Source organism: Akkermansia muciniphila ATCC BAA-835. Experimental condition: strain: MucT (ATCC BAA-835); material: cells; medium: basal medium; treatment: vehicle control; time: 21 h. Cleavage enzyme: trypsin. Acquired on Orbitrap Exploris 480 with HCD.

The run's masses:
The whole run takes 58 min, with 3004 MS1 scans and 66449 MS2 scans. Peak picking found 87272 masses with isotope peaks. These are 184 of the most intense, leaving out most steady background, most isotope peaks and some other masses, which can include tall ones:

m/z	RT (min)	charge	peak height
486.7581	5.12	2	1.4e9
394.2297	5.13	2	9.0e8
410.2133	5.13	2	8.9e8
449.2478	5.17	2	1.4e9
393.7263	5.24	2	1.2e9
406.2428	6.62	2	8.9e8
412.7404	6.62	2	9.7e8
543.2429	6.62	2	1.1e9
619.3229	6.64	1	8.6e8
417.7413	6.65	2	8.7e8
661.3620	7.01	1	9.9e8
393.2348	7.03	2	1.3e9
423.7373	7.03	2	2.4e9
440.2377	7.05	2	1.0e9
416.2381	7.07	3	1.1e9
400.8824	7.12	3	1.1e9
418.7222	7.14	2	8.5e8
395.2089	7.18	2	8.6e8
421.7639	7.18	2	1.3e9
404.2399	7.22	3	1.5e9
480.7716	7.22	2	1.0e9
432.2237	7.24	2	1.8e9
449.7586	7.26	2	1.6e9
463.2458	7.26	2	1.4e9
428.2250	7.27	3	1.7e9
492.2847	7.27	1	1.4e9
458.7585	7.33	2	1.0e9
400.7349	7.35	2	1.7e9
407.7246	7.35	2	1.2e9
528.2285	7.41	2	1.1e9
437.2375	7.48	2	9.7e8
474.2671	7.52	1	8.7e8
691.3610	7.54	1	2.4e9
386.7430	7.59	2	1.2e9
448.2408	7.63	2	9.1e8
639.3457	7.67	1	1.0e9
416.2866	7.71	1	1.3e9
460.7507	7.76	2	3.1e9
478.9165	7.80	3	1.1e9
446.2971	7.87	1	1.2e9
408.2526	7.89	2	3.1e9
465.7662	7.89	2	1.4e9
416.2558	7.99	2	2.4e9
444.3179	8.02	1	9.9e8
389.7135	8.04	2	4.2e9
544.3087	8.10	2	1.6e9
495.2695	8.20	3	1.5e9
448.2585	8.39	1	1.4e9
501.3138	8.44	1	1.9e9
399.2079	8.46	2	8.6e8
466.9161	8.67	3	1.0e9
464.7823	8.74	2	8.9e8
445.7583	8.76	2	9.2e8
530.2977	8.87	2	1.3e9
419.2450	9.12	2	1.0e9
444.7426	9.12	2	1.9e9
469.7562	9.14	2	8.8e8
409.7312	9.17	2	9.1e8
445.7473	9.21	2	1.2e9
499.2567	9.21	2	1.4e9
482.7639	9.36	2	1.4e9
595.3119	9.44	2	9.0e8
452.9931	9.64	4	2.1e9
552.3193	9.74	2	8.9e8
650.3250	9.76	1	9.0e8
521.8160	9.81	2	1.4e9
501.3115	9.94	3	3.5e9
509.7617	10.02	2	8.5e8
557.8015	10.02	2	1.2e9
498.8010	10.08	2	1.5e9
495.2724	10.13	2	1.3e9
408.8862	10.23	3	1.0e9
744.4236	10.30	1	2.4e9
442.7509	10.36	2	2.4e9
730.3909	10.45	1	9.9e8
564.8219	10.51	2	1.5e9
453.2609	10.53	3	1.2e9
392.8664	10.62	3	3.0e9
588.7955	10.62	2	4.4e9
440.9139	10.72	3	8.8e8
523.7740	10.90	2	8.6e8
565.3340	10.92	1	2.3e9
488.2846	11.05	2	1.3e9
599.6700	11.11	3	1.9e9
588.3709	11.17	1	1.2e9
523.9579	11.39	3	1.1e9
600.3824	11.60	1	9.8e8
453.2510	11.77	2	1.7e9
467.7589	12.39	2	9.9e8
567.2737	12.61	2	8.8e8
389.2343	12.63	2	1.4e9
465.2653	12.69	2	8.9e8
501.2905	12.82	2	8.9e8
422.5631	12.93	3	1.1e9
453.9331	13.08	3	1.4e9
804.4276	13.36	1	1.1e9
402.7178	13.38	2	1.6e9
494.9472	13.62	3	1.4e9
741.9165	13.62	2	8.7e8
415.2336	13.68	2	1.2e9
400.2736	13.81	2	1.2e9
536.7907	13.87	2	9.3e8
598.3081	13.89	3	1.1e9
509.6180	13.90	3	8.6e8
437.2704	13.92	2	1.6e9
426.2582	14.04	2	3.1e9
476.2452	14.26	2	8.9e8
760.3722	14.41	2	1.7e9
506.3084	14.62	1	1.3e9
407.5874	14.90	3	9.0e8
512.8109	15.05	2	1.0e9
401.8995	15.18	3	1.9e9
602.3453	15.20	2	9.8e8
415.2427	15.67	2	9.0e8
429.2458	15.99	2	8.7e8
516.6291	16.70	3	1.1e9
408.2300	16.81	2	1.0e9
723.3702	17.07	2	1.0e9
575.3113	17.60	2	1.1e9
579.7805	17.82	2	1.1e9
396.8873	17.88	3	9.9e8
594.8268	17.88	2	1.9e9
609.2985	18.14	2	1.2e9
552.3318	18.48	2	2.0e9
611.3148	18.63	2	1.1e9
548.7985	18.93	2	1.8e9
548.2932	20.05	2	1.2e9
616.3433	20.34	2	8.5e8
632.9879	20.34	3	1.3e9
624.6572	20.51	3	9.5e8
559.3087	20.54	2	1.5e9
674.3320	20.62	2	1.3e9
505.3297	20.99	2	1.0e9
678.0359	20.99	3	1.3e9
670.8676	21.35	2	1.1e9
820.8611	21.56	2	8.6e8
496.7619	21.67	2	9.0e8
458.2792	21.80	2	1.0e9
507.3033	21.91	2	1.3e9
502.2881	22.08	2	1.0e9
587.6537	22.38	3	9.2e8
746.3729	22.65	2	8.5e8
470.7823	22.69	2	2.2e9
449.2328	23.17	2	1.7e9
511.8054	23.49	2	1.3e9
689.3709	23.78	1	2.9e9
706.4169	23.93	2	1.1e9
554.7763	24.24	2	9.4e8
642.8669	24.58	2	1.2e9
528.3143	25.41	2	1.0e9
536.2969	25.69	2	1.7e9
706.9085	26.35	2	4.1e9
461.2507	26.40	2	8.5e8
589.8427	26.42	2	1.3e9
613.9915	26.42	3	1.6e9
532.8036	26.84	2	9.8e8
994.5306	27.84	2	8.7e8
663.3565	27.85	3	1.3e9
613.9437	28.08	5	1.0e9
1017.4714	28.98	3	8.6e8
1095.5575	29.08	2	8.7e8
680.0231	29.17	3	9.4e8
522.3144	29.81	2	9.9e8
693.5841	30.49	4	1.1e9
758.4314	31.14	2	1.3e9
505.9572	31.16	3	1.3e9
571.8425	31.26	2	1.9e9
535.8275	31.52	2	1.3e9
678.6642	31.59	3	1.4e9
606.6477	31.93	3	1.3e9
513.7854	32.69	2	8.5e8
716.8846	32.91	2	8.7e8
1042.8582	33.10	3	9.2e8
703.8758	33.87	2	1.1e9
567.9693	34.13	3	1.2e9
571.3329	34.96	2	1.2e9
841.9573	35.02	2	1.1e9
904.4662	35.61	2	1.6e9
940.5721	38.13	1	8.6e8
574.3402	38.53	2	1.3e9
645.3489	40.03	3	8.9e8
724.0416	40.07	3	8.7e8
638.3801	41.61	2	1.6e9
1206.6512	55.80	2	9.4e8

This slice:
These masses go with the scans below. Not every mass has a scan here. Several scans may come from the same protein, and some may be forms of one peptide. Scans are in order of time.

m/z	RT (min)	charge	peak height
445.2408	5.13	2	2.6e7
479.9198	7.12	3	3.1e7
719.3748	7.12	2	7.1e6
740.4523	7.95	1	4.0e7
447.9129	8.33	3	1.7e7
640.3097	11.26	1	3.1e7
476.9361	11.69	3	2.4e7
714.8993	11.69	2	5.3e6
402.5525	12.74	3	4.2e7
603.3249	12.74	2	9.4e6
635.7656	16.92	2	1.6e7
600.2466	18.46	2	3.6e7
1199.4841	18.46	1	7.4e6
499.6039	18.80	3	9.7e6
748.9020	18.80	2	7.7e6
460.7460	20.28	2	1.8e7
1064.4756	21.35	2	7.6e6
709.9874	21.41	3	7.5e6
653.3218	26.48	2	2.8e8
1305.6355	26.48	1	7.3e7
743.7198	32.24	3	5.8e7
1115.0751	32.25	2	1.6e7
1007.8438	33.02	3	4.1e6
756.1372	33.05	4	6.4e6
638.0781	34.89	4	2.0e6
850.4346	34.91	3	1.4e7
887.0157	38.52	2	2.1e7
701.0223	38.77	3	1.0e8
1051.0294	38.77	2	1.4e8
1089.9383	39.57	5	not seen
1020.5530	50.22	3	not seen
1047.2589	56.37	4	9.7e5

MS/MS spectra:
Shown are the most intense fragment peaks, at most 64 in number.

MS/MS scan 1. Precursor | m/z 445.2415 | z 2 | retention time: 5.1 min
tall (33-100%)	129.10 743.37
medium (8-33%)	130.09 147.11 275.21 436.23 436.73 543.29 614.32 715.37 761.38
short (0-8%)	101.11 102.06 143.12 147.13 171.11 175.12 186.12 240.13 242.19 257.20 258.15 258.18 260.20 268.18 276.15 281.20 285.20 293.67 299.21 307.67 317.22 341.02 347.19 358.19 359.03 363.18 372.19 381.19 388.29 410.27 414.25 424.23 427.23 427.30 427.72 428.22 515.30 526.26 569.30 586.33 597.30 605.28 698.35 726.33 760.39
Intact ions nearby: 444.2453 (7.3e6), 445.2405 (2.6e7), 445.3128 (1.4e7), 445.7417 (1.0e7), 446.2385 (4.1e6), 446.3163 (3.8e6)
Shortlist:
- KREEAEK (0.99)
Source protein: Peptide chain release factor 1 (prfA, B2UL99)
Assigned peaks:
147.11: y(1)
276.15: y(2)
347.19: y(3)
605.28: y(5)
761.38: y(6)
381.19: y(6)++
285.20: b(2)
414.25: b(3)
543.29: b(4)
614.32: b(5)
307.67: b(5)++
743.37: b(6)
372.19: b(6)++
129.10: y(1)-H2O
130.09: y(1)-NH3
258.15: y(2)-H2O
268.18: b(2)-NH3
526.26: b(4)-NH3
597.30: b(5)-NH3
726.33: b(6)-NH3
363.18: b(6)-H2O++
101.11: a(1)
515.30: a(4)
586.33: a(5)
715.37: a(6)
436.23: p-H2O++
436.73: p-NH3++
102.06: immonium E

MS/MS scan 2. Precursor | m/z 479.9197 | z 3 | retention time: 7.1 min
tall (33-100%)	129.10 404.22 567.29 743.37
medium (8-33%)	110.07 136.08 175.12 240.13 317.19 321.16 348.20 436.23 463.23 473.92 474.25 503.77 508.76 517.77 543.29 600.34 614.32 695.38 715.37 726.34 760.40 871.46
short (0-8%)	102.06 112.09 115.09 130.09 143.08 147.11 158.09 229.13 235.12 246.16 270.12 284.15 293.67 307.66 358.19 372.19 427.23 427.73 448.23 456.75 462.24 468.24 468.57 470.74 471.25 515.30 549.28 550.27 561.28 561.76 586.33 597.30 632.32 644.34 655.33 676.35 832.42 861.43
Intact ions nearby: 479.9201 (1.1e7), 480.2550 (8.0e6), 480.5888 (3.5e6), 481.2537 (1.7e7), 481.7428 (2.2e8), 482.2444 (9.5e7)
Against scan 1, this peptide measures about 548.27 Da heavier. The peaks in common include that scan's b(4), b(5), b(5)++, b(6) and b(6)++. Moved by the same mass, divided by the ion's charge: that scan's y(1) to 695.38 (y(6) here), y(6)++ to 655.33 (y(11)++ here).
Shortlist:
- KREEAEKYSAAR (0.99)
Source protein: Peptide chain release factor 1 (prfA, B2UL99)
Assigned peaks:
175.12: y(1)
246.16: y(2)
317.19: y(3)
404.22: y(4)
567.29: y(5)
284.15: y(5)++
695.38: y(6)
348.20: y(6)++
448.23: y(8)++
655.33: y(11)++
543.29: b(4)
614.32: b(5)
307.66: b(5)++
743.37: b(6)
372.19: b(6)++
871.46: b(7)
436.23: b(7)++
517.77: b(8)++
632.32: b(11)++
158.09: y(1)-NH3
229.13: y(2)-NH3
549.28: y(5)-H2O
597.30: b(5)-NH3
726.34: b(6)-NH3
427.23: b(7)-H2O++
508.76: b(8)-H2O++
515.30: a(4)
586.33: a(5)
715.37: a(6)
473.92: p-H2O+++
474.25: p-NH3+++
115.09: int(AA-CO)
143.08: int(AA)
102.06: immonium E
112.09: immonium R-NH3
136.08: immonium Y

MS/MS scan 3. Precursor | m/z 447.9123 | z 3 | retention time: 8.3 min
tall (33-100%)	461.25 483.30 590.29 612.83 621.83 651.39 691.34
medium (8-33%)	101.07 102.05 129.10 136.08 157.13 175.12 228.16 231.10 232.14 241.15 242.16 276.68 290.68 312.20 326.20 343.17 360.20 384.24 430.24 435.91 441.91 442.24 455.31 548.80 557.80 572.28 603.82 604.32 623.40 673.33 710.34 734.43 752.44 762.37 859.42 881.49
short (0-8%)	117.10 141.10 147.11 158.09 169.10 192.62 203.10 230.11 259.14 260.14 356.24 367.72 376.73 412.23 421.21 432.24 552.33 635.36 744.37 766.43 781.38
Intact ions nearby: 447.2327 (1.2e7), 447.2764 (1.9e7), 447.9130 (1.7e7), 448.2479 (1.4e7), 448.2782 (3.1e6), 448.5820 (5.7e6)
Shortlist:
- VQRVPATETQGR (0.99)
Source protein: Peptide chain release factor 1 (prfA, B2UL99)
Assigned peaks:
175.12: y(1)
232.14: y(2)
360.20: y(3)
461.25: y(4)
590.29: y(5)
691.34: y(6)
762.37: y(7)
859.42: y(8)
557.80: y(10)++
621.83: y(11)++
384.24: b(3)
192.62: b(3)++
483.30: b(4)
242.16: b(4)++
290.68: b(5)++
651.39: b(6)
326.20: b(6)++
752.44: b(7)
376.73: b(7)++
881.49: b(8)
158.09: y(1)-NH3
343.17: y(3)-NH3
572.28: y(5)-H2O
673.33: y(6)-H2O
744.37: y(7)-H2O
421.21: y(8)-H2O++
548.80: y(10)-H2O++
612.83: y(11)-H2O++
734.43: b(7)-H2O
367.72: b(7)-H2O++
432.24: b(8)-H2O++
356.24: a(3)
455.31: a(4)
623.40: a(6)
441.91: p-H2O+++
442.24: p-NH3+++
141.10: int(PA-CO)
169.10: int(PA)
203.10: int(TE-CO)
230.11: int(TQ)
231.10: int(TE)
101.07: immonium Q
102.05: immonium E

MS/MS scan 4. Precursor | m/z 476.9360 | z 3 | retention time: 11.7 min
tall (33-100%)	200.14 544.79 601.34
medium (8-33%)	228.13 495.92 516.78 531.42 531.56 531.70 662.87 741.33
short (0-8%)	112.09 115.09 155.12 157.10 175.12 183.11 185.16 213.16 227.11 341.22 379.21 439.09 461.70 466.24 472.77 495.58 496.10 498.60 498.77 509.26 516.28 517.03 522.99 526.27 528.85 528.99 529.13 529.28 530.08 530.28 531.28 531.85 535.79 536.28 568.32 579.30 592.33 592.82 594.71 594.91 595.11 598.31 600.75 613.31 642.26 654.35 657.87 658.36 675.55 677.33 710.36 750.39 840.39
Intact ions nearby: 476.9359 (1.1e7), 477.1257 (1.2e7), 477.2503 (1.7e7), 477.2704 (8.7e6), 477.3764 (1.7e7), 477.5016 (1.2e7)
Shortlist:
- NLIGSGGREEKIR (0.99)
Source protein: Peptide chain release factor 1 (prfA, B2UL99)
Assigned peaks:
175.12: y(1)
472.77: y(8)++
516.28: y(9)++
544.79: y(10)++
601.34: y(11)++
657.87: y(12)++
228.13: b(2)
341.22: b(3)
535.79: y(10)-H2O++
536.28: y(10)-NH3++
592.33: y(11)-H2O++
592.82: y(11)-NH3++
200.14: a(2)
112.09: immonium R-NH3
516.78: y(9)++ M+1

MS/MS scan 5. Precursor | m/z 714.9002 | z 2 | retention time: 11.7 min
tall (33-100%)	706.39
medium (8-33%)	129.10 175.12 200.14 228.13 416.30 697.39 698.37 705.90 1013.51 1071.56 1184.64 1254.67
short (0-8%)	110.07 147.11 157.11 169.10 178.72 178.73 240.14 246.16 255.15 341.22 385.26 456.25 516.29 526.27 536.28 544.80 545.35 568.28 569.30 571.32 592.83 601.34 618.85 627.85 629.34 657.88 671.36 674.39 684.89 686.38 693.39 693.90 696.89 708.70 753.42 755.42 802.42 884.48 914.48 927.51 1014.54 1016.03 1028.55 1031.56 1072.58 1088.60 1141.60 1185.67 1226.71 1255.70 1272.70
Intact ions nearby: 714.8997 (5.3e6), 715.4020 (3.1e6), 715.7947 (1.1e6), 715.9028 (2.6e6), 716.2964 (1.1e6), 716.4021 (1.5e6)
Same neutral mass as scan 4, at another charge and at about the same time. Recurring here: scan 4's b(2), b(3), y(1), y(9)++, y(10)++, y(11)++ and y(12)++.
Shortlist:
- NLIGSGGREEKIR (0.99)
Source protein: Peptide chain release factor 1 (prfA, B2UL99)
Assigned peaks:
175.12: y(1)
416.30: y(3)
545.35: y(4)
674.39: y(5)
1031.56: y(9)
516.29: y(9)++
1088.60: y(10)
544.80: y(10)++
601.34: y(11)++
657.88: y(12)++
228.13: b(2)
341.22: b(3)
755.42: b(8)
884.48: b(9)
1013.51: b(10)
1141.60: b(11)
1254.67: b(12)
627.85: b(12)++
157.11: y(1)-H2O
927.51: y(8)-NH3
1014.54: y(9)-NH3
1071.56: y(10)-NH3
536.28: y(10)-NH3++
1184.64: y(11)-NH3
592.83: y(11)-NH3++
618.85: b(12)-H2O++
200.14: a(2)
705.90: p-H2O++
706.39: p-NH3++

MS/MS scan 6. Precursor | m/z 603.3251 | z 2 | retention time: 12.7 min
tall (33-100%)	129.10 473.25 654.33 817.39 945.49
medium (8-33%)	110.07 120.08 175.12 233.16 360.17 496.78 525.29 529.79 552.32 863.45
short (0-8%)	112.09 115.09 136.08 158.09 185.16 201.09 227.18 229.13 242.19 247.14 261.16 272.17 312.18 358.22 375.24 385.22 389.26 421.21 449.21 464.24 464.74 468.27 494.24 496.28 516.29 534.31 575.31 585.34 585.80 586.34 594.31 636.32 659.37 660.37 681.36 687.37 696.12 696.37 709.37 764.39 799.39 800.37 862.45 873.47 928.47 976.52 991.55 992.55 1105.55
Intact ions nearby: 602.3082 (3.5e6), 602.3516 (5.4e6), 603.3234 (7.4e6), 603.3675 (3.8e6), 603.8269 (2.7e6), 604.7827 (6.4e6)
Shortlist:
- FLKYEGGVHR (0.99)
Source protein: Peptide chain release factor 1 (prfA, B2UL99)
Assigned peaks:
175.12: y(1)
312.18: y(2)
468.27: y(4)
525.29: y(5)
654.33: y(6)
817.39: y(7)
945.49: y(8)
473.25: y(8)++
529.79: y(9)++
261.16: b(2)
389.26: b(3)
552.32: b(4)
681.36: b(5)
158.09: y(1)-NH3
636.32: y(6)-H2O
799.39: y(7)-H2O
800.37: y(7)-NH3
928.47: y(8)-NH3
464.24: y(8)-H2O++
464.74: y(8)-NH3++
534.31: b(4)-H2O
233.16: a(2)
242.19: int(LK)
110.07: immonium H
112.09: immonium R-NH3
120.08: immonium F
136.08: immonium Y

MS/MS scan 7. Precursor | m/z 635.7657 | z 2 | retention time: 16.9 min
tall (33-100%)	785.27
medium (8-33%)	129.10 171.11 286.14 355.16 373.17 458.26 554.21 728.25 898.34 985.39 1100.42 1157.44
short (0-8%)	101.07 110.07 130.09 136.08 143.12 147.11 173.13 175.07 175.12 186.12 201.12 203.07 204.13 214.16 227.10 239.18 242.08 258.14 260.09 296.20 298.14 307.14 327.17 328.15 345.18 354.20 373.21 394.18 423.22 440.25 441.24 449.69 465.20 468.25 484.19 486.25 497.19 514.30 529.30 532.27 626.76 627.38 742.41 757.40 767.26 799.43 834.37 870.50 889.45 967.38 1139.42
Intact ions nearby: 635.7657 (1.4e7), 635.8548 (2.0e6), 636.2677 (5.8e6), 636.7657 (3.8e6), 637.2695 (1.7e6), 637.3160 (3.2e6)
Shortlist:
- LGDSLGC(pam)GCSCGK (0.90)
Source protein: Glyceraldehyde-3-phosphate dehydrogenase (Amuc_1417, B2UKW7)
Assigned peaks:
147.11: y(1)
204.13: y(2)
307.14: y(3)
394.18: y(4)
497.19: y(5)
554.21: y(6)
728.25: y(7)
785.27: y(8)
449.69: y(9)++
985.39: y(10)
1100.42: y(11)
1157.44: y(12)
171.11: b(2)
286.14: b(3)
373.17: b(4)
486.25: b(5)
129.10: y(1)-H2O
130.09: y(1)-NH3
186.12: y(2)-H2O
767.26: y(8)-H2O
967.38: y(10)-H2O
484.19: y(10)-H2O++
1139.42: y(12)-H2O
355.16: b(4)-H2O
468.25: b(5)-H2O
143.12: a(2)
258.14: a(3)
345.18: a(4)
458.26: a(5)
626.76: p-H2O++
173.13: int(SL-CO)
175.07: int(DS-CO)
201.12: int(SL)
203.07: int(DS)
242.08: int(GDS-H2O)
260.09: int(GDS)

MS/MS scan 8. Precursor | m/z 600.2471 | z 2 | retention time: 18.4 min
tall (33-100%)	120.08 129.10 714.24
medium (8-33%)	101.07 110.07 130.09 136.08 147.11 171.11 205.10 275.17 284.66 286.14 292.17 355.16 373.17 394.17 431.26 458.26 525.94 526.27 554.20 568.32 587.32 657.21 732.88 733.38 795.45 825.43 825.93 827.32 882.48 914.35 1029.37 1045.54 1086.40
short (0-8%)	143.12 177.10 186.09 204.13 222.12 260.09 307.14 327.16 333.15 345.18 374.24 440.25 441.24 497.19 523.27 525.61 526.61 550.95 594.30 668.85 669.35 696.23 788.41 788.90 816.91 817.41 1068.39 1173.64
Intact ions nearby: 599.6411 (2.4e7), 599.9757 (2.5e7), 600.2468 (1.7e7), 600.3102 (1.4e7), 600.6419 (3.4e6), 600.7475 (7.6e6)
Against scan 7, the neutral mass is about 71.04 Da lighter. Shared peaks include that scan's b(3), b(4), y(1), y(2), y(3), y(4), y(5) and y(6). Shifted by that mass: that scan's y(7) to 657.21, y(8) to 714.24, y(10) to 914.35, y(11) to 1029.37, y(12) to 1086.40.
Shortlist:
- LGDSLGCGCSCGK (0.99)
Source protein: Glyceraldehyde-3-phosphate dehydrogenase (Amuc_1417, B2UKW7)
Assigned peaks:
147.11: y(1)
204.13: y(2)
307.14: y(3)
394.17: y(4)
497.19: y(5)
554.20: y(6)
657.21: y(7)
714.24: y(8)
827.32: y(9)
914.35: y(10)
1029.37: y(11)
1086.40: y(12)
171.11: b(2)
286.14: b(3)
373.17: b(4)
129.10: y(1)-H2O
130.09: y(1)-NH3
696.23: y(8)-H2O
1068.39: y(12)-H2O
355.16: b(4)-H2O
143.12: a(2)
345.18: a(4)
260.09: int(GDS)
Probable second peptide in the scan: FGQGAYKYSGGLHGVGAK (3+), giving b(2) 205.10, y(3) 275.17, b(3) 333.15, y(4) 374.24, y(5) 431.26, y(6) 568.32, y(9) 795.45, y(10) 882.48, y(11) 1045.54, y(12) 1173.64

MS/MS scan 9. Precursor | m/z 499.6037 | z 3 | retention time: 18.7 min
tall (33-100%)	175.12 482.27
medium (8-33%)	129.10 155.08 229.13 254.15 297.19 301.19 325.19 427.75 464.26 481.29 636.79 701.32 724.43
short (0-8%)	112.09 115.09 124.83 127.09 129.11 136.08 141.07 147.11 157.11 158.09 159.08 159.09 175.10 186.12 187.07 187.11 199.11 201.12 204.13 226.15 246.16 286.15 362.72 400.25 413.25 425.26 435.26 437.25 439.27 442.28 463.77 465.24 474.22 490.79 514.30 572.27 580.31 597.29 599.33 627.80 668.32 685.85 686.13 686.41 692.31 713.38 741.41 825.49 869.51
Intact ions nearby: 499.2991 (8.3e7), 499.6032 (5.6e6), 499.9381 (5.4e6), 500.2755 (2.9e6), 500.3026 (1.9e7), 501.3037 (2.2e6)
Shortlist:
- ADIDEKTPLNVPGK (0.90)
Source protein: Putative ferredoxin (Amuc_1922, B2UNL9)
Assigned peaks:
147.11: y(1)
204.13: y(2)
301.19: y(3)
400.25: y(4)
514.30: y(5)
724.43: y(7)
362.72: y(7)++
825.49: y(8)
413.25: y(8)++
599.33: y(11)++
713.38: y(13)++
187.07: b(2)
129.10: y(1)-H2O
186.12: y(2)-H2O
187.11: y(2)-NH3
159.08: a(2)

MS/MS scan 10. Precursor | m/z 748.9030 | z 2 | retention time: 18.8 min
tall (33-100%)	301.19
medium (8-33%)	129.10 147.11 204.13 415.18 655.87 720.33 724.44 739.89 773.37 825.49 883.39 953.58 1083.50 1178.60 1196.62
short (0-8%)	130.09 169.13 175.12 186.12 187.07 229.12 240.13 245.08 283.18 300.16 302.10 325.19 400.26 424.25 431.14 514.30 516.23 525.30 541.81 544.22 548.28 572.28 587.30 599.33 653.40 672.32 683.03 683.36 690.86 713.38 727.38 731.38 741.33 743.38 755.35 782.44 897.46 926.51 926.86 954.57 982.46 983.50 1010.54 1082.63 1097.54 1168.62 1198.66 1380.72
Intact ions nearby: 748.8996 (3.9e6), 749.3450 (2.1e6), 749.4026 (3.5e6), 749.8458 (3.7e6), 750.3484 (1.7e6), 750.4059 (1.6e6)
Same neutral mass as scan 9, at another charge and at about the same time. The peaks in common include scan 9's y(2), y(3), y(4), y(5), y(7), y(8), y(11)++ and y(13)++.
Shortlist:
- ADIDEKTPLNVPGK (0.99)
Source protein: Putative ferredoxin (Amuc_1922, B2UNL9)
Assigned peaks:
147.11: y(1)
204.13: y(2)
301.19: y(3)
400.26: y(4)
514.30: y(5)
724.44: y(7)
825.49: y(8)
953.58: y(9)
1082.63: y(10)
541.81: y(10)++
599.33: y(11)++
655.87: y(12)++
713.38: y(13)++
187.07: b(2)
300.16: b(3)
415.18: b(4)
544.22: b(5)
672.32: b(6)
773.37: b(7)
983.50: b(9)
1097.54: b(10)
1196.62: b(11)
129.10: y(1)-H2O
130.09: y(1)-NH3
186.12: y(2)-H2O
283.18: y(3)-H2O
755.35: b(7)-H2O
1178.60: b(11)-H2O
516.23: a(5)
1168.62: a(11)
739.89: p-H2O++
229.12: int(DI)
245.08: int(DE)
325.19: int(PLN)
424.25: int(PLNV)

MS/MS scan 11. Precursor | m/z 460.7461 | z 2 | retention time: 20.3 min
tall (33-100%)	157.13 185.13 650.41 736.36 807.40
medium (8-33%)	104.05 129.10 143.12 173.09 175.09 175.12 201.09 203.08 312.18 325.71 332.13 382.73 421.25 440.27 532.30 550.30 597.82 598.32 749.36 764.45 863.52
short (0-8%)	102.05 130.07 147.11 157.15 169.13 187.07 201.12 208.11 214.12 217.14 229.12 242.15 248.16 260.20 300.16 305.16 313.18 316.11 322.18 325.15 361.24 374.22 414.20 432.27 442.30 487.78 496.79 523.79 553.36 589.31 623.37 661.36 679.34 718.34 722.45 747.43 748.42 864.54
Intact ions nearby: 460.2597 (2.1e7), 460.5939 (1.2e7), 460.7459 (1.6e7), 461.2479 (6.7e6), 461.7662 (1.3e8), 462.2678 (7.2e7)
Shortlist:
- IAGEEVFR (0.99)
Source protein: Peptide chain release factor 1 (prfA, B2UL99)
Assigned peaks:
175.12: y(1)
322.18: y(2)
421.25: y(3)
550.30: y(4)
679.34: y(5)
736.36: y(6)
807.40: y(7)
185.13: b(2)
242.15: b(3)
305.16: y(2)-NH3
157.13: a(2)
187.07: int(GE)
201.12: int(EV-CO)
229.12: int(EV)
316.11: int(GEE)
102.05: immonium E
Probable second peptide in the scan: ALMAEVNPLKHR (3+), giving y(2) 312.18, y(3) 440.27, y(4) 553.36, y(5) 650.41, y(6) 764.45, y(7) 863.52

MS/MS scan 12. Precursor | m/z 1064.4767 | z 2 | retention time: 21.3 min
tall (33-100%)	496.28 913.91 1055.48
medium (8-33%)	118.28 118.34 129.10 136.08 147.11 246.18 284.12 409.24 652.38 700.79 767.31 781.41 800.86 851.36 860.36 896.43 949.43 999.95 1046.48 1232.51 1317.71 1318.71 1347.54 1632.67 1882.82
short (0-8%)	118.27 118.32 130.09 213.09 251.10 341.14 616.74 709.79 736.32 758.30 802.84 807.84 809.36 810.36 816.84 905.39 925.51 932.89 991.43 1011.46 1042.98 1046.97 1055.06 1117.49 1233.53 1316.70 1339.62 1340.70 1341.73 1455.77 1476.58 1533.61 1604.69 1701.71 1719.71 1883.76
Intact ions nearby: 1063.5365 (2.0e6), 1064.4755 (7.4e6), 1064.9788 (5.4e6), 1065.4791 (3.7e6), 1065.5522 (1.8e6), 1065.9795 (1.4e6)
Shortlist:
- ETAPENFGRDDDEGVSYVK (0.99)
Source protein: Putative ferredoxin (Amuc_1922, B2UNL9)
Assigned peaks:
147.11: y(1)
246.18: y(2)
409.24: y(3)
496.28: y(4)
652.38: y(6)
781.41: y(7)
896.43: y(8)
1011.46: y(9)
1339.62: y(12)
800.86: y(14)++
913.91: y(16)++
949.43: y(17)++
999.95: y(18)++
1117.49: b(10)
1232.51: b(11)
1347.54: b(12)
1476.58: b(13)
1533.61: b(14)
767.31: b(14)++
1632.67: b(15)
816.84: b(15)++
1719.71: b(16)
860.36: b(16)++
991.43: b(18)++
129.10: y(1)-H2O
130.09: y(1)-NH3
905.39: y(16)-NH3++
213.09: b(2)-H2O
284.12: b(3)-H2O
758.30: b(14)-H2O++
807.84: b(15)-H2O++
1701.71: b(16)-H2O
851.36: b(16)-H2O++
932.89: b(17)-H2O++
1604.69: a(15)
1055.48: p-H2O++
251.10: int(SY)
341.14: int(PEN)
136.08: immonium Y

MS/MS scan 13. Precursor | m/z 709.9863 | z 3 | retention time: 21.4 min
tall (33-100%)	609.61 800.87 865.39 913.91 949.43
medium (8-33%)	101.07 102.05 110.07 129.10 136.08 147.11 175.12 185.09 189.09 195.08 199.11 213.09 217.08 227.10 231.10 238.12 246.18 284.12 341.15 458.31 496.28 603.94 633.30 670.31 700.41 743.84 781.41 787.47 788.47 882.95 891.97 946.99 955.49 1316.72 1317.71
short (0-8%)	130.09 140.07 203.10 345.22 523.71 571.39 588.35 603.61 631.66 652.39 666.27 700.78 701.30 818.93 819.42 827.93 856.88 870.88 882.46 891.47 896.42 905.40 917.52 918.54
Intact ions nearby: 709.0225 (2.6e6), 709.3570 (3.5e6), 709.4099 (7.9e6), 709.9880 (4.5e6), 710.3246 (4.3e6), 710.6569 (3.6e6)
The same neutral mass as scan 12, at another charge and at about the same time. Shared peaks include that scan's y(1), y(2), y(4), y(7), y(14)++, y(16)++ and y(17)++.
Shortlist:
- ETAPENFGRDDDEGVSYVK (0.99)
Source protein: Putative ferredoxin (Amuc_1922, B2UNL9)
Assigned peaks:
147.11: y(1)
246.18: y(2)
496.28: y(4)
781.41: y(7)
670.31: y(12)++
743.84: y(13)++
800.87: y(14)++
865.39: y(15)++
913.91: y(16)++
609.61: y(16)+++
949.43: y(17)++
231.10: b(2)
129.10: y(1)-H2O
130.09: y(1)-NH3
856.88: y(15)-NH3++
905.40: y(16)-NH3++
213.09: b(2)-H2O
284.12: b(3)-H2O
102.05: a(1)
203.10: a(2)
199.11: int(PE-CO)
227.10: int(PE)
341.15: int(PEN)
136.08: immonium Y
Probable second peptide in the scan: SEQQQAHPTTTESELIAVR (3+), giving y(1) 175.12, b(2) 217.08, y(3) 345.22, y(4) 458.31, y(5) 571.39, y(7) 787.47

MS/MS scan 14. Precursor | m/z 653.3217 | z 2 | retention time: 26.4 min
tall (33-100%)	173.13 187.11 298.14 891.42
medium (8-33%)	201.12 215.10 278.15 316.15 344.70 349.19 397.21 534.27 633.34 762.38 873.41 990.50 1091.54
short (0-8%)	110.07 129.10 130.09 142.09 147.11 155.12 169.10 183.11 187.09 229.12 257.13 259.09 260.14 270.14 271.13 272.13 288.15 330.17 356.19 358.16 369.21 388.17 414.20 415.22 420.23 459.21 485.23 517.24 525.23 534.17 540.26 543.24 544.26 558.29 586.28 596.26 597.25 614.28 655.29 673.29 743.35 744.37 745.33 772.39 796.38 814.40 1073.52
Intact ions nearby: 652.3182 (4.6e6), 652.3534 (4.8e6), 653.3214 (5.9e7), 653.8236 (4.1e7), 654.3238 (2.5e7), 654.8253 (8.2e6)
Shortlist:
- DVTVEEVNAAMK (0.99)
Source protein: Glyceraldehyde-3-phosphate dehydrogenase (Amuc_1417, B2UKW7)
Assigned peaks:
147.11: y(1)
278.15: y(2)
349.19: y(3)
420.23: y(4)
534.27: y(5)
633.34: y(6)
762.38: y(7)
891.42: y(8)
990.50: y(9)
1091.54: y(10)
215.10: b(2)
316.15: b(3)
415.22: b(4)
544.26: b(5)
129.10: y(1)-H2O
130.09: y(1)-NH3
260.14: y(2)-H2O
517.24: y(5)-NH3
744.37: y(7)-H2O
873.41: y(8)-H2O
1073.52: y(10)-H2O
298.14: b(3)-H2O
397.21: b(4)-H2O
655.29: b(6)-H2O
187.11: a(2)
288.15: a(3)
173.13: int(VT-CO)
183.11: int(VT-H2O)
201.12: int(VT)
229.12: int(VE)
257.13: int(NAA)
259.09: int(EE)
330.17: int(TVE)
356.19: int(VNAA)
358.16: int(VEE)
414.20: int(EVNA)

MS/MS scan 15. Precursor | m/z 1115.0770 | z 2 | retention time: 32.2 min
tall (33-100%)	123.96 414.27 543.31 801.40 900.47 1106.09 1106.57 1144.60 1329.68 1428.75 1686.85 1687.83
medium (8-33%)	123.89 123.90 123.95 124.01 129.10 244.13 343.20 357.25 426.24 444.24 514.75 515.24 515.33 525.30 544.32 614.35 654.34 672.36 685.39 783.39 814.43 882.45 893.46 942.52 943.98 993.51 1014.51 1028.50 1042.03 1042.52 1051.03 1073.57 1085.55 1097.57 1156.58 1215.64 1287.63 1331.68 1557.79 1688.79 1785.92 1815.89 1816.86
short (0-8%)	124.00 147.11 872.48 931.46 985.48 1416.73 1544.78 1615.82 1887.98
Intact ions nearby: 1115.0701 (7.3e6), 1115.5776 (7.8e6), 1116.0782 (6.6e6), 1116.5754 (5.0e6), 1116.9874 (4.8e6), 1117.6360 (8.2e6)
Shortlist:
- KDVTVEEVNAAMKEAAEGPLK (0.99)
Source protein: Glyceraldehyde-3-phosphate dehydrogenase (Amuc_1417, B2UKW7)
Assigned peaks:
147.11: y(1)
357.25: y(3)
414.27: y(4)
614.35: y(6)
685.39: y(7)
814.43: y(8)
942.52: y(9)
1073.57: y(10)
1144.60: y(11)
1215.64: y(12)
1329.68: y(13)
1428.75: y(14)
1557.79: y(15)
1785.92: y(17)
893.46: y(17)++
943.98: y(18)++
993.51: y(19)++
1051.03: y(20)++
244.13: b(2)
343.20: b(3)
444.24: b(4)
543.31: b(5)
672.36: b(6)
801.40: b(7)
900.47: b(8)
1014.51: b(9)
1085.55: b(10)
1156.58: b(11)
1287.63: b(12)
1544.78: b(14)
1615.82: b(15)
1686.85: b(16)
1815.89: b(17)
985.48: b(19)++
1042.03: b(20)++
129.10: y(1)-H2O
1042.52: y(20)-NH3++
426.24: b(4)-H2O
525.30: b(5)-H2O
654.34: b(6)-H2O
783.39: b(7)-H2O
882.45: b(8)-H2O
872.48: a(8)
1106.57: p-NH3++

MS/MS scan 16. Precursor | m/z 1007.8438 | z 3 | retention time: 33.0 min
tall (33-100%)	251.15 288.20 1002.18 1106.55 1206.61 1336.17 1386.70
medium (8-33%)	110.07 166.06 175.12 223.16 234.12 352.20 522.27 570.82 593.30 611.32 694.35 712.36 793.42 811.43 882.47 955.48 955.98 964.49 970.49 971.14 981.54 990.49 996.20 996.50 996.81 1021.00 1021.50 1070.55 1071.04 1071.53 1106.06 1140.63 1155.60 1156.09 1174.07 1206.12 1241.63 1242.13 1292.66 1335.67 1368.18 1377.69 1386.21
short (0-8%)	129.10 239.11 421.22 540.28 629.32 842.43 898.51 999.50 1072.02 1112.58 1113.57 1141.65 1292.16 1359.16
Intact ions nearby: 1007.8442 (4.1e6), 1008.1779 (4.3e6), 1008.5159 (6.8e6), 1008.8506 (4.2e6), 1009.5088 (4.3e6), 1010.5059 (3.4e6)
Shortlist:
- IHTSTATVAVMPEAEEVDIEIRPEDLR (0.99)
Source protein: Peptide chain release factor 1 (prfA, B2UL99)
Assigned peaks:
175.12: y(1)
288.20: y(2)
629.32: y(5)
898.51: y(7)
1140.63: y(9)
570.82: y(9)++
842.43: y(14)++
955.48: y(16)++
1021.00: y(17)++
1070.55: y(18)++
1106.06: y(19)++
1155.60: y(20)++
1206.12: y(21)++
1241.63: y(22)++
1292.16: y(23)++
1335.67: y(24)++
1386.21: y(25)++
251.15: b(2)
352.20: b(3)
540.28: b(5)
611.32: b(6)
712.36: b(7)
811.43: b(8)
882.47: b(9)
981.54: b(10)
1112.58: b(11)
1377.69: y(25)-NH3++
421.22: b(4)-H2O
522.27: b(5)-H2O
593.30: b(6)-H2O
694.35: b(7)-H2O
793.42: b(8)-H2O
1359.16: b(25)-NH3++
223.16: a(2)
1002.18: p-NH3+++
239.11: int(HT)
110.07: immonium H
955.98: y(16)++ M+1
1021.50: y(17)++ M+1
1242.13: y(22)++ M+1

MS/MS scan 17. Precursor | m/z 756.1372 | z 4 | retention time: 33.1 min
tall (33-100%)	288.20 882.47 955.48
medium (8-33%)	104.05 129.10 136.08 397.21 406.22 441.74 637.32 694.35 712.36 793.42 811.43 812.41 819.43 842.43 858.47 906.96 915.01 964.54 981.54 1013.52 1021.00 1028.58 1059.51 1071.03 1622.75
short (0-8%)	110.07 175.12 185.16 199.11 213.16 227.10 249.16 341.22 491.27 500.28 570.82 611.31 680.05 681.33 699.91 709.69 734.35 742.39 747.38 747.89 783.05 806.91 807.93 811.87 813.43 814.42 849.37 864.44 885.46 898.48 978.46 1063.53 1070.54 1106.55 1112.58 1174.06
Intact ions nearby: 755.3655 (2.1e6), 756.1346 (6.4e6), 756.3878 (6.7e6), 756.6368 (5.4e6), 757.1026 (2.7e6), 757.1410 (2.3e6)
The same neutral mass as scan 16, at another charge and at about the same time. Shared peaks include that scan's b(11), y(1), y(2), y(9)++, y(14)++, y(16)++, y(17)++ and y(18)++.
Shortlist:
- IHTSTATVAVMPEAEEVDIEIRPEDLR (0.98)
Source protein: Peptide chain release factor 1 (prfA, B2UL99)
Assigned peaks:
175.12: y(1)
288.20: y(2)
570.82: y(9)++
742.39: y(12)++
806.91: y(13)++
842.43: y(14)++
906.96: y(15)++
955.48: y(16)++
637.32: y(16)+++
1021.00: y(17)++
1070.54: y(18)++
611.31: b(6)
712.36: b(7)
811.43: b(8)
406.22: b(8)++
882.47: b(9)
441.74: b(9)++
981.54: b(10)
491.27: b(10)++
1112.58: b(11)
694.35: b(7)-H2O
793.42: b(8)-H2O
397.21: b(8)-H2O++
199.11: int(PE-CO)
227.10: int(PE)
104.05: immonium M
110.07: immonium H

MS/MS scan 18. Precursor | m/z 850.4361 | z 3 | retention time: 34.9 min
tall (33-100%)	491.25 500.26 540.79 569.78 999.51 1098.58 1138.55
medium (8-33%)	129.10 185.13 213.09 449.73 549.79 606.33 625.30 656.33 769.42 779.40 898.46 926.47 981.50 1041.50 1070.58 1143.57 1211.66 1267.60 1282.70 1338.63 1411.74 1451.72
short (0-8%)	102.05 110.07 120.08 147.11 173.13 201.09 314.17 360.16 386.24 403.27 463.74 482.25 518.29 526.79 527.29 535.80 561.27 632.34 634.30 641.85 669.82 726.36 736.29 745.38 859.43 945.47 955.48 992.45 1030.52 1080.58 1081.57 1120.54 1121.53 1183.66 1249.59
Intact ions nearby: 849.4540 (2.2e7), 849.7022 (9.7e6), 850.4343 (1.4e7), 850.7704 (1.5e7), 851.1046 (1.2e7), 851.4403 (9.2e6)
Shortlist:
- QRLEELETVIAEPDFFNDQKK (0.99)
Source protein: Peptide chain release factor 1 (prfA, B2UL99)
Assigned peaks:
147.11: y(1)
403.27: y(3)
518.29: y(4)
632.34: y(5)
779.40: y(6)
926.47: y(7)
463.74: y(7)++
1041.50: y(8)
1138.55: y(9)
569.78: y(9)++
1267.60: y(10)
634.30: y(10)++
1338.63: y(11)
669.82: y(11)++
1451.72: y(12)
726.36: y(12)++
527.29: b(4)
656.33: b(5)
769.42: b(6)
898.46: b(7)
449.73: b(7)++
999.51: b(8)
500.26: b(8)++
1098.58: b(9)
549.79: b(9)++
1211.66: b(10)
606.33: b(10)++
1282.70: b(11)
641.85: b(11)++
1411.74: b(12)
129.10: y(1)-H2O
386.24: y(3)-NH3
1120.54: y(9)-H2O
1121.53: y(9)-NH3
561.27: y(9)-NH3++
1249.59: y(10)-H2O
625.30: y(10)-H2O++
981.50: b(8)-H2O
491.25: b(8)-H2O++
540.79: b(9)-H2O++
1070.58: a(9)
1183.66: a(10)
185.13: int(IA)
201.09: int(AE)
213.09: int(PD)
314.17: int(IAE)
360.16: int(PDF)
102.05: immonium E
120.08: immonium F

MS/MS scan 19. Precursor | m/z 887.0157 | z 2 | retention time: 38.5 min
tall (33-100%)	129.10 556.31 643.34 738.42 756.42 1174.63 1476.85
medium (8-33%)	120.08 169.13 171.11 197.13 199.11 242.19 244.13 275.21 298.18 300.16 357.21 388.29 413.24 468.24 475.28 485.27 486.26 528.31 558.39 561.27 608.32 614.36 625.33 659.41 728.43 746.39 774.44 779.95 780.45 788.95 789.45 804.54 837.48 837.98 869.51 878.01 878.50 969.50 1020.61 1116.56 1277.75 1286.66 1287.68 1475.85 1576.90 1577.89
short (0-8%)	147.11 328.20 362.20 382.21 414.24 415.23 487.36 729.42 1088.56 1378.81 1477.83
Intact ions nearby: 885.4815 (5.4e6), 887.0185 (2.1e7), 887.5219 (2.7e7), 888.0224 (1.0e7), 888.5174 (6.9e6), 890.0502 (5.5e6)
Shortlist:
- VPTPTGSLTDFVAVLKK (0.99)
Source protein: Glyceraldehyde-3-phosphate dehydrogenase (Amuc_1417, B2UKW7)
Assigned peaks:
147.11: y(1)
275.21: y(2)
388.29: y(3)
487.36: y(4)
558.39: y(5)
804.54: y(7)
1020.61: y(9)
1277.75: y(12)
1378.81: y(13)
1475.85: y(14)
738.42: y(14)++
1576.90: y(15)
788.95: y(15)++
837.48: y(16)++
197.13: b(2)
298.18: b(3)
969.50: b(10)
1116.56: b(11)
1286.66: b(13)
129.10: y(1)-H2O
729.42: y(14)-H2O++
779.95: y(15)-H2O++
780.45: y(15)-NH3++
169.13: a(2)
1088.56: a(11)
878.01: p-H2O++
878.50: p-NH3++
300.16: int(TPT)
120.08: immonium F
789.45: y(15)++ M+1
837.98: y(16)++ M+1
1476.85: y(14) M+1
1577.89: y(15) M+1
Probable second peptide in the scan: SVGLELPAFLGKPMEGK (2+), giving b(3) 244.13, b(4) 357.21, b(5) 486.26, y(5) 561.27, y(7) 746.39, y(11) 1174.63

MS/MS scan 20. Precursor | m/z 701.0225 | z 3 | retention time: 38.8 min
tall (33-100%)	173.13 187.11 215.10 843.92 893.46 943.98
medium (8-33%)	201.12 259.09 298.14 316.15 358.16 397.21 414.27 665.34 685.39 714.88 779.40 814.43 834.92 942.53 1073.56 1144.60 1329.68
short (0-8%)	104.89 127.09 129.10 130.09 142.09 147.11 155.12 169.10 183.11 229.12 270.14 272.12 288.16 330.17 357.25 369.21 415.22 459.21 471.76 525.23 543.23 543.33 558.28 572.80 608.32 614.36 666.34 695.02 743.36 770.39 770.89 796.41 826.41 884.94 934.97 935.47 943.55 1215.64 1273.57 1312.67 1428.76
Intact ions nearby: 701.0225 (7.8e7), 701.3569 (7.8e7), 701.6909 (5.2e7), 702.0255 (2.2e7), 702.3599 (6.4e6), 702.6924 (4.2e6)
Against scan 15, this peptide measures about 128.09 Da lighter. The peaks in common include that scan's y(9), y(10), y(11), y(12), y(13), y(14), y(17)++ and y(18)++. Shifted by that mass: scan 15's b(3) to 215.10 (b(2) here), b(4) to 316.15 (b(3) here), b(5) to 415.22 (b(4) here).
Shortlist:
- DVTVEEVNAAMKEAAEGPLK (0.99)
Source protein: Glyceraldehyde-3-phosphate dehydrogenase (Amuc_1417, B2UKW7)
Assigned peaks:
147.11: y(1)
357.25: y(3)
414.27: y(4)
685.39: y(7)
814.43: y(8)
942.53: y(9)
471.76: y(9)++
1073.56: y(10)
1144.60: y(11)
572.80: y(11)++
1215.64: y(12)
608.32: y(12)++
1329.68: y(13)
665.34: y(13)++
1428.76: y(14)
714.88: y(14)++
779.40: y(15)++
843.92: y(16)++
893.46: y(17)++
943.98: y(18)++
215.10: b(2)
316.15: b(3)
415.22: b(4)
129.10: y(1)-H2O
130.09: y(1)-NH3
1312.67: y(13)-NH3
770.39: y(15)-H2O++
770.89: y(15)-NH3++
834.92: y(16)-H2O++
884.94: y(17)-NH3++
934.97: y(18)-H2O++
935.47: y(18)-NH3++
298.14: b(3)-H2O
397.21: b(4)-H2O
187.11: a(2)
288.16: a(3)
695.02: p-H2O+++
173.13: int(VT-CO)
183.11: int(VT-H2O)
201.12: int(VT)
229.12: int(VE)
259.09: int(EE)
272.12: int(EAA)
330.17: int(TVE)
358.16: int(VEE)
459.21: int(TVEE)

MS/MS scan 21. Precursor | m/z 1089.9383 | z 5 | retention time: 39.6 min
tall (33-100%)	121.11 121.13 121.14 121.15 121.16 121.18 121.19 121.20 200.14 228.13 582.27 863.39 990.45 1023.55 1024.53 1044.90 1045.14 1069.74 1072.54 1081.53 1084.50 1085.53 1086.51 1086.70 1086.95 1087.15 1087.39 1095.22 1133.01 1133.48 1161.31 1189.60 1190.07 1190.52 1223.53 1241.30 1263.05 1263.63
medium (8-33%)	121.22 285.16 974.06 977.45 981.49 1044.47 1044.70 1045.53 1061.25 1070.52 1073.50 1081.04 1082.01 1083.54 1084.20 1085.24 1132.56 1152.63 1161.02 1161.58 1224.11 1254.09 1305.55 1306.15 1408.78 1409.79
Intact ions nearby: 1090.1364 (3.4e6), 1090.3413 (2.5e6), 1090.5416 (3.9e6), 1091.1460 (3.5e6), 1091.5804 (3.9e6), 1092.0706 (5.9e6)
Shortlist: no peptide assigned

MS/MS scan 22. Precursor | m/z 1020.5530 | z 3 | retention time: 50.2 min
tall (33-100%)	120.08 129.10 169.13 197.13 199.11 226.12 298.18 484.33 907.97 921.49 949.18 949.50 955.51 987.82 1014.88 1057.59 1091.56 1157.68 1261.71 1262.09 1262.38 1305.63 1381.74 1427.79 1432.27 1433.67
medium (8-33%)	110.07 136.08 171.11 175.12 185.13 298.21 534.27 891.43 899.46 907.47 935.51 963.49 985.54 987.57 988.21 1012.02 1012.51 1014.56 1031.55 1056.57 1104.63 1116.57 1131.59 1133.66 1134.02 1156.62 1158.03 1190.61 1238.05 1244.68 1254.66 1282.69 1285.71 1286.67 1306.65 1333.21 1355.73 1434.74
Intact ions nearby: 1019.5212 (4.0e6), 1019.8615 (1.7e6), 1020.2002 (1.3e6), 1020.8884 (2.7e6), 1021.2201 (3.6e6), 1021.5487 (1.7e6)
Compared with scan 19, this peptide measures about 1286.62 Da heavier. Shared peaks include that scan's b(2), b(3), b(11) and b(13). Moved by the same mass, divided by the ion's charge: scan 19's y(14)++ to 1381.74 (y(26)++ here), y(15)++ to 1432.27 (y(27)++ here).
Shortlist:
- VPTPTGSLTDFVAVLKKDVTVEEVNAAMK (0.90)
Source protein: Glyceraldehyde-3-phosphate dehydrogenase (Amuc_1417, B2UKW7)
Assigned peaks:
534.27: y(5)
891.43: y(8)
1091.56: y(10)
1190.61: y(11)
1305.63: y(12)
1282.69: y(24)++
1333.21: y(25)++
1381.74: y(26)++
921.49: y(26)+++
1432.27: y(27)++
197.13: b(2)
298.18: b(3)
1116.57: b(11)
1286.67: b(13)
935.51: b(18)++
129.10: y(1)-H2O
169.13: a(2)
1014.56: p-H2O+++
1014.88: p-NH3+++
120.08: immonium F

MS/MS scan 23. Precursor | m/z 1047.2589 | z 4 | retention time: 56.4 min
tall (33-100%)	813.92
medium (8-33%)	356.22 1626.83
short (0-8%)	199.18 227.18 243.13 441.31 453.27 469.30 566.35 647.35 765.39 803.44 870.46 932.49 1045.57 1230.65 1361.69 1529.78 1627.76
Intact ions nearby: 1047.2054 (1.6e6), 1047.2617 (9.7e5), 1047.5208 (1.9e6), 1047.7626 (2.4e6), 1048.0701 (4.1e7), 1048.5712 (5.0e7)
Shortlist:
- IGYTSHNLDGILMGQLEDLIMALQHAEMQERLAEAGMS (0.60)
Source protein: Peptide chain release factor 1 (prfA, B2UL99), if the peptide is right
Assigned peaks: none
Probable second peptide in the scan: LLEIPPAMNALEGVVMELR (2+), giving b(2) 227.18, b(3) 356.22, b(4) 469.30, b(5) 566.35, y(5) 647.35, y(7) 803.44, y(8) 932.49, y(9) 1045.57, y(11) 1230.65, y(12) 1361.69, y(14) 1529.78, y(15) 1626.83

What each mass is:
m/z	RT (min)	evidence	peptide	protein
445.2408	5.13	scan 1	KREEAEK	prfA
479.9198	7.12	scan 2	KREEAEKYSAAR	prfA
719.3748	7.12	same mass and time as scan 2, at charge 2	KREEAEKYSAAR	prfA
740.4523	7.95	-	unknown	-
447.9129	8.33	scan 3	VQRVPATETQGR	prfA
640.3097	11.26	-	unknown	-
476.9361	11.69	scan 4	NLIGSGGREEKIR	prfA
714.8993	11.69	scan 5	NLIGSGGREEKIR	prfA
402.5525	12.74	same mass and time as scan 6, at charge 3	FLKYEGGVHR	prfA
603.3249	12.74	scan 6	FLKYEGGVHR	prfA
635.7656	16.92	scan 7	LGDSLGC(pam)GCSCGK	Glyceraldehyde-3-phosphate dehydrogenase (B2UKW7)
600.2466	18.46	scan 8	LGDSLGCGCSCGK	Glyceraldehyde-3-phosphate dehydrogenase (B2UKW7)
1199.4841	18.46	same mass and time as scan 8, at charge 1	LGDSLGCGCSCGK	Glyceraldehyde-3-phosphate dehydrogenase (B2UKW7)
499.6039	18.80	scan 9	ADIDEKTPLNVPGK	Putative ferredoxin (B2UNL9)
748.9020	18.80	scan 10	ADIDEKTPLNVPGK	Putative ferredoxin (B2UNL9)
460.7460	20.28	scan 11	IAGEEVFR	prfA
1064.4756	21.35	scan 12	ETAPENFGRDDDEGVSYVK	Putative ferredoxin (B2UNL9)
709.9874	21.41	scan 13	ETAPENFGRDDDEGVSYVK	Putative ferredoxin (B2UNL9)
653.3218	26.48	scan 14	DVTVEEVNAAMK	Glyceraldehyde-3-phosphate dehydrogenase (B2UKW7)
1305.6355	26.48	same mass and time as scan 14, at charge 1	DVTVEEVNAAMK	Glyceraldehyde-3-phosphate dehydrogenase (B2UKW7)
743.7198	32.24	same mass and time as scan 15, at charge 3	KDVTVEEVNAAMKEAAEGPLK	Glyceraldehyde-3-phosphate dehydrogenase (B2UKW7)
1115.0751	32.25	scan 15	KDVTVEEVNAAMKEAAEGPLK	Glyceraldehyde-3-phosphate dehydrogenase (B2UKW7)
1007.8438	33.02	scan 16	IHTSTATVAVMPEAEEVDIEIRPEDLR	prfA
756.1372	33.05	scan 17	IHTSTATVAVMPEAEEVDIEIRPEDLR	prfA
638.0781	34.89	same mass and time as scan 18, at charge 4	QRLEELETVIAEPDFFNDQKK	prfA
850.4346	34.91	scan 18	QRLEELETVIAEPDFFNDQKK	prfA
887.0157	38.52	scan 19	VPTPTGSLTDFVAVLKK	Glyceraldehyde-3-phosphate dehydrogenase (B2UKW7)
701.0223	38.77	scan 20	DVTVEEVNAAMKEAAEGPLK	Glyceraldehyde-3-phosphate dehydrogenase (B2UKW7)
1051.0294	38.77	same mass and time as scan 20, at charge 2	DVTVEEVNAAMKEAAEGPLK	Glyceraldehyde-3-phosphate dehydrogenase (B2UKW7)
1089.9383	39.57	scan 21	unknown	-
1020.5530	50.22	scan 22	VPTPTGSLTDFVAVLKKDVTVEEVNAAMK	Glyceraldehyde-3-phosphate dehydrogenase (B2UKW7)
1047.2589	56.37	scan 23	IGYTSHNLDGILMGQLEDLIMALQHAEMQERLAEAGMS (uncertain)	prfA, if the peptide is right

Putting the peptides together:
- Scans 1, 2, 3, 4, 5, 6, 11, 16, 17 and 18: 8 peptides of Peptide chain release factor 1 (prfA, B2UL99). These scans cover residues 12-32, 166-222, 282-293 and 295-307 of its 358 residues. Scan 23 may belong here too.
- Scans 7, 8, 14, 15, 19, 20 and 22: 6 peptides of Glyceraldehyde-3-phosphate dehydrogenase (Amuc_1417, B2UKW7). These scans cover residues 233-269 and 329-341 of its 341 residues.
- Scans 9, 10, 12 and 13: 2 peptides of Putative ferredoxin (Amuc_1922, B2UNL9). These scans cover residues 2-15 and 30-48 of its 77 residues.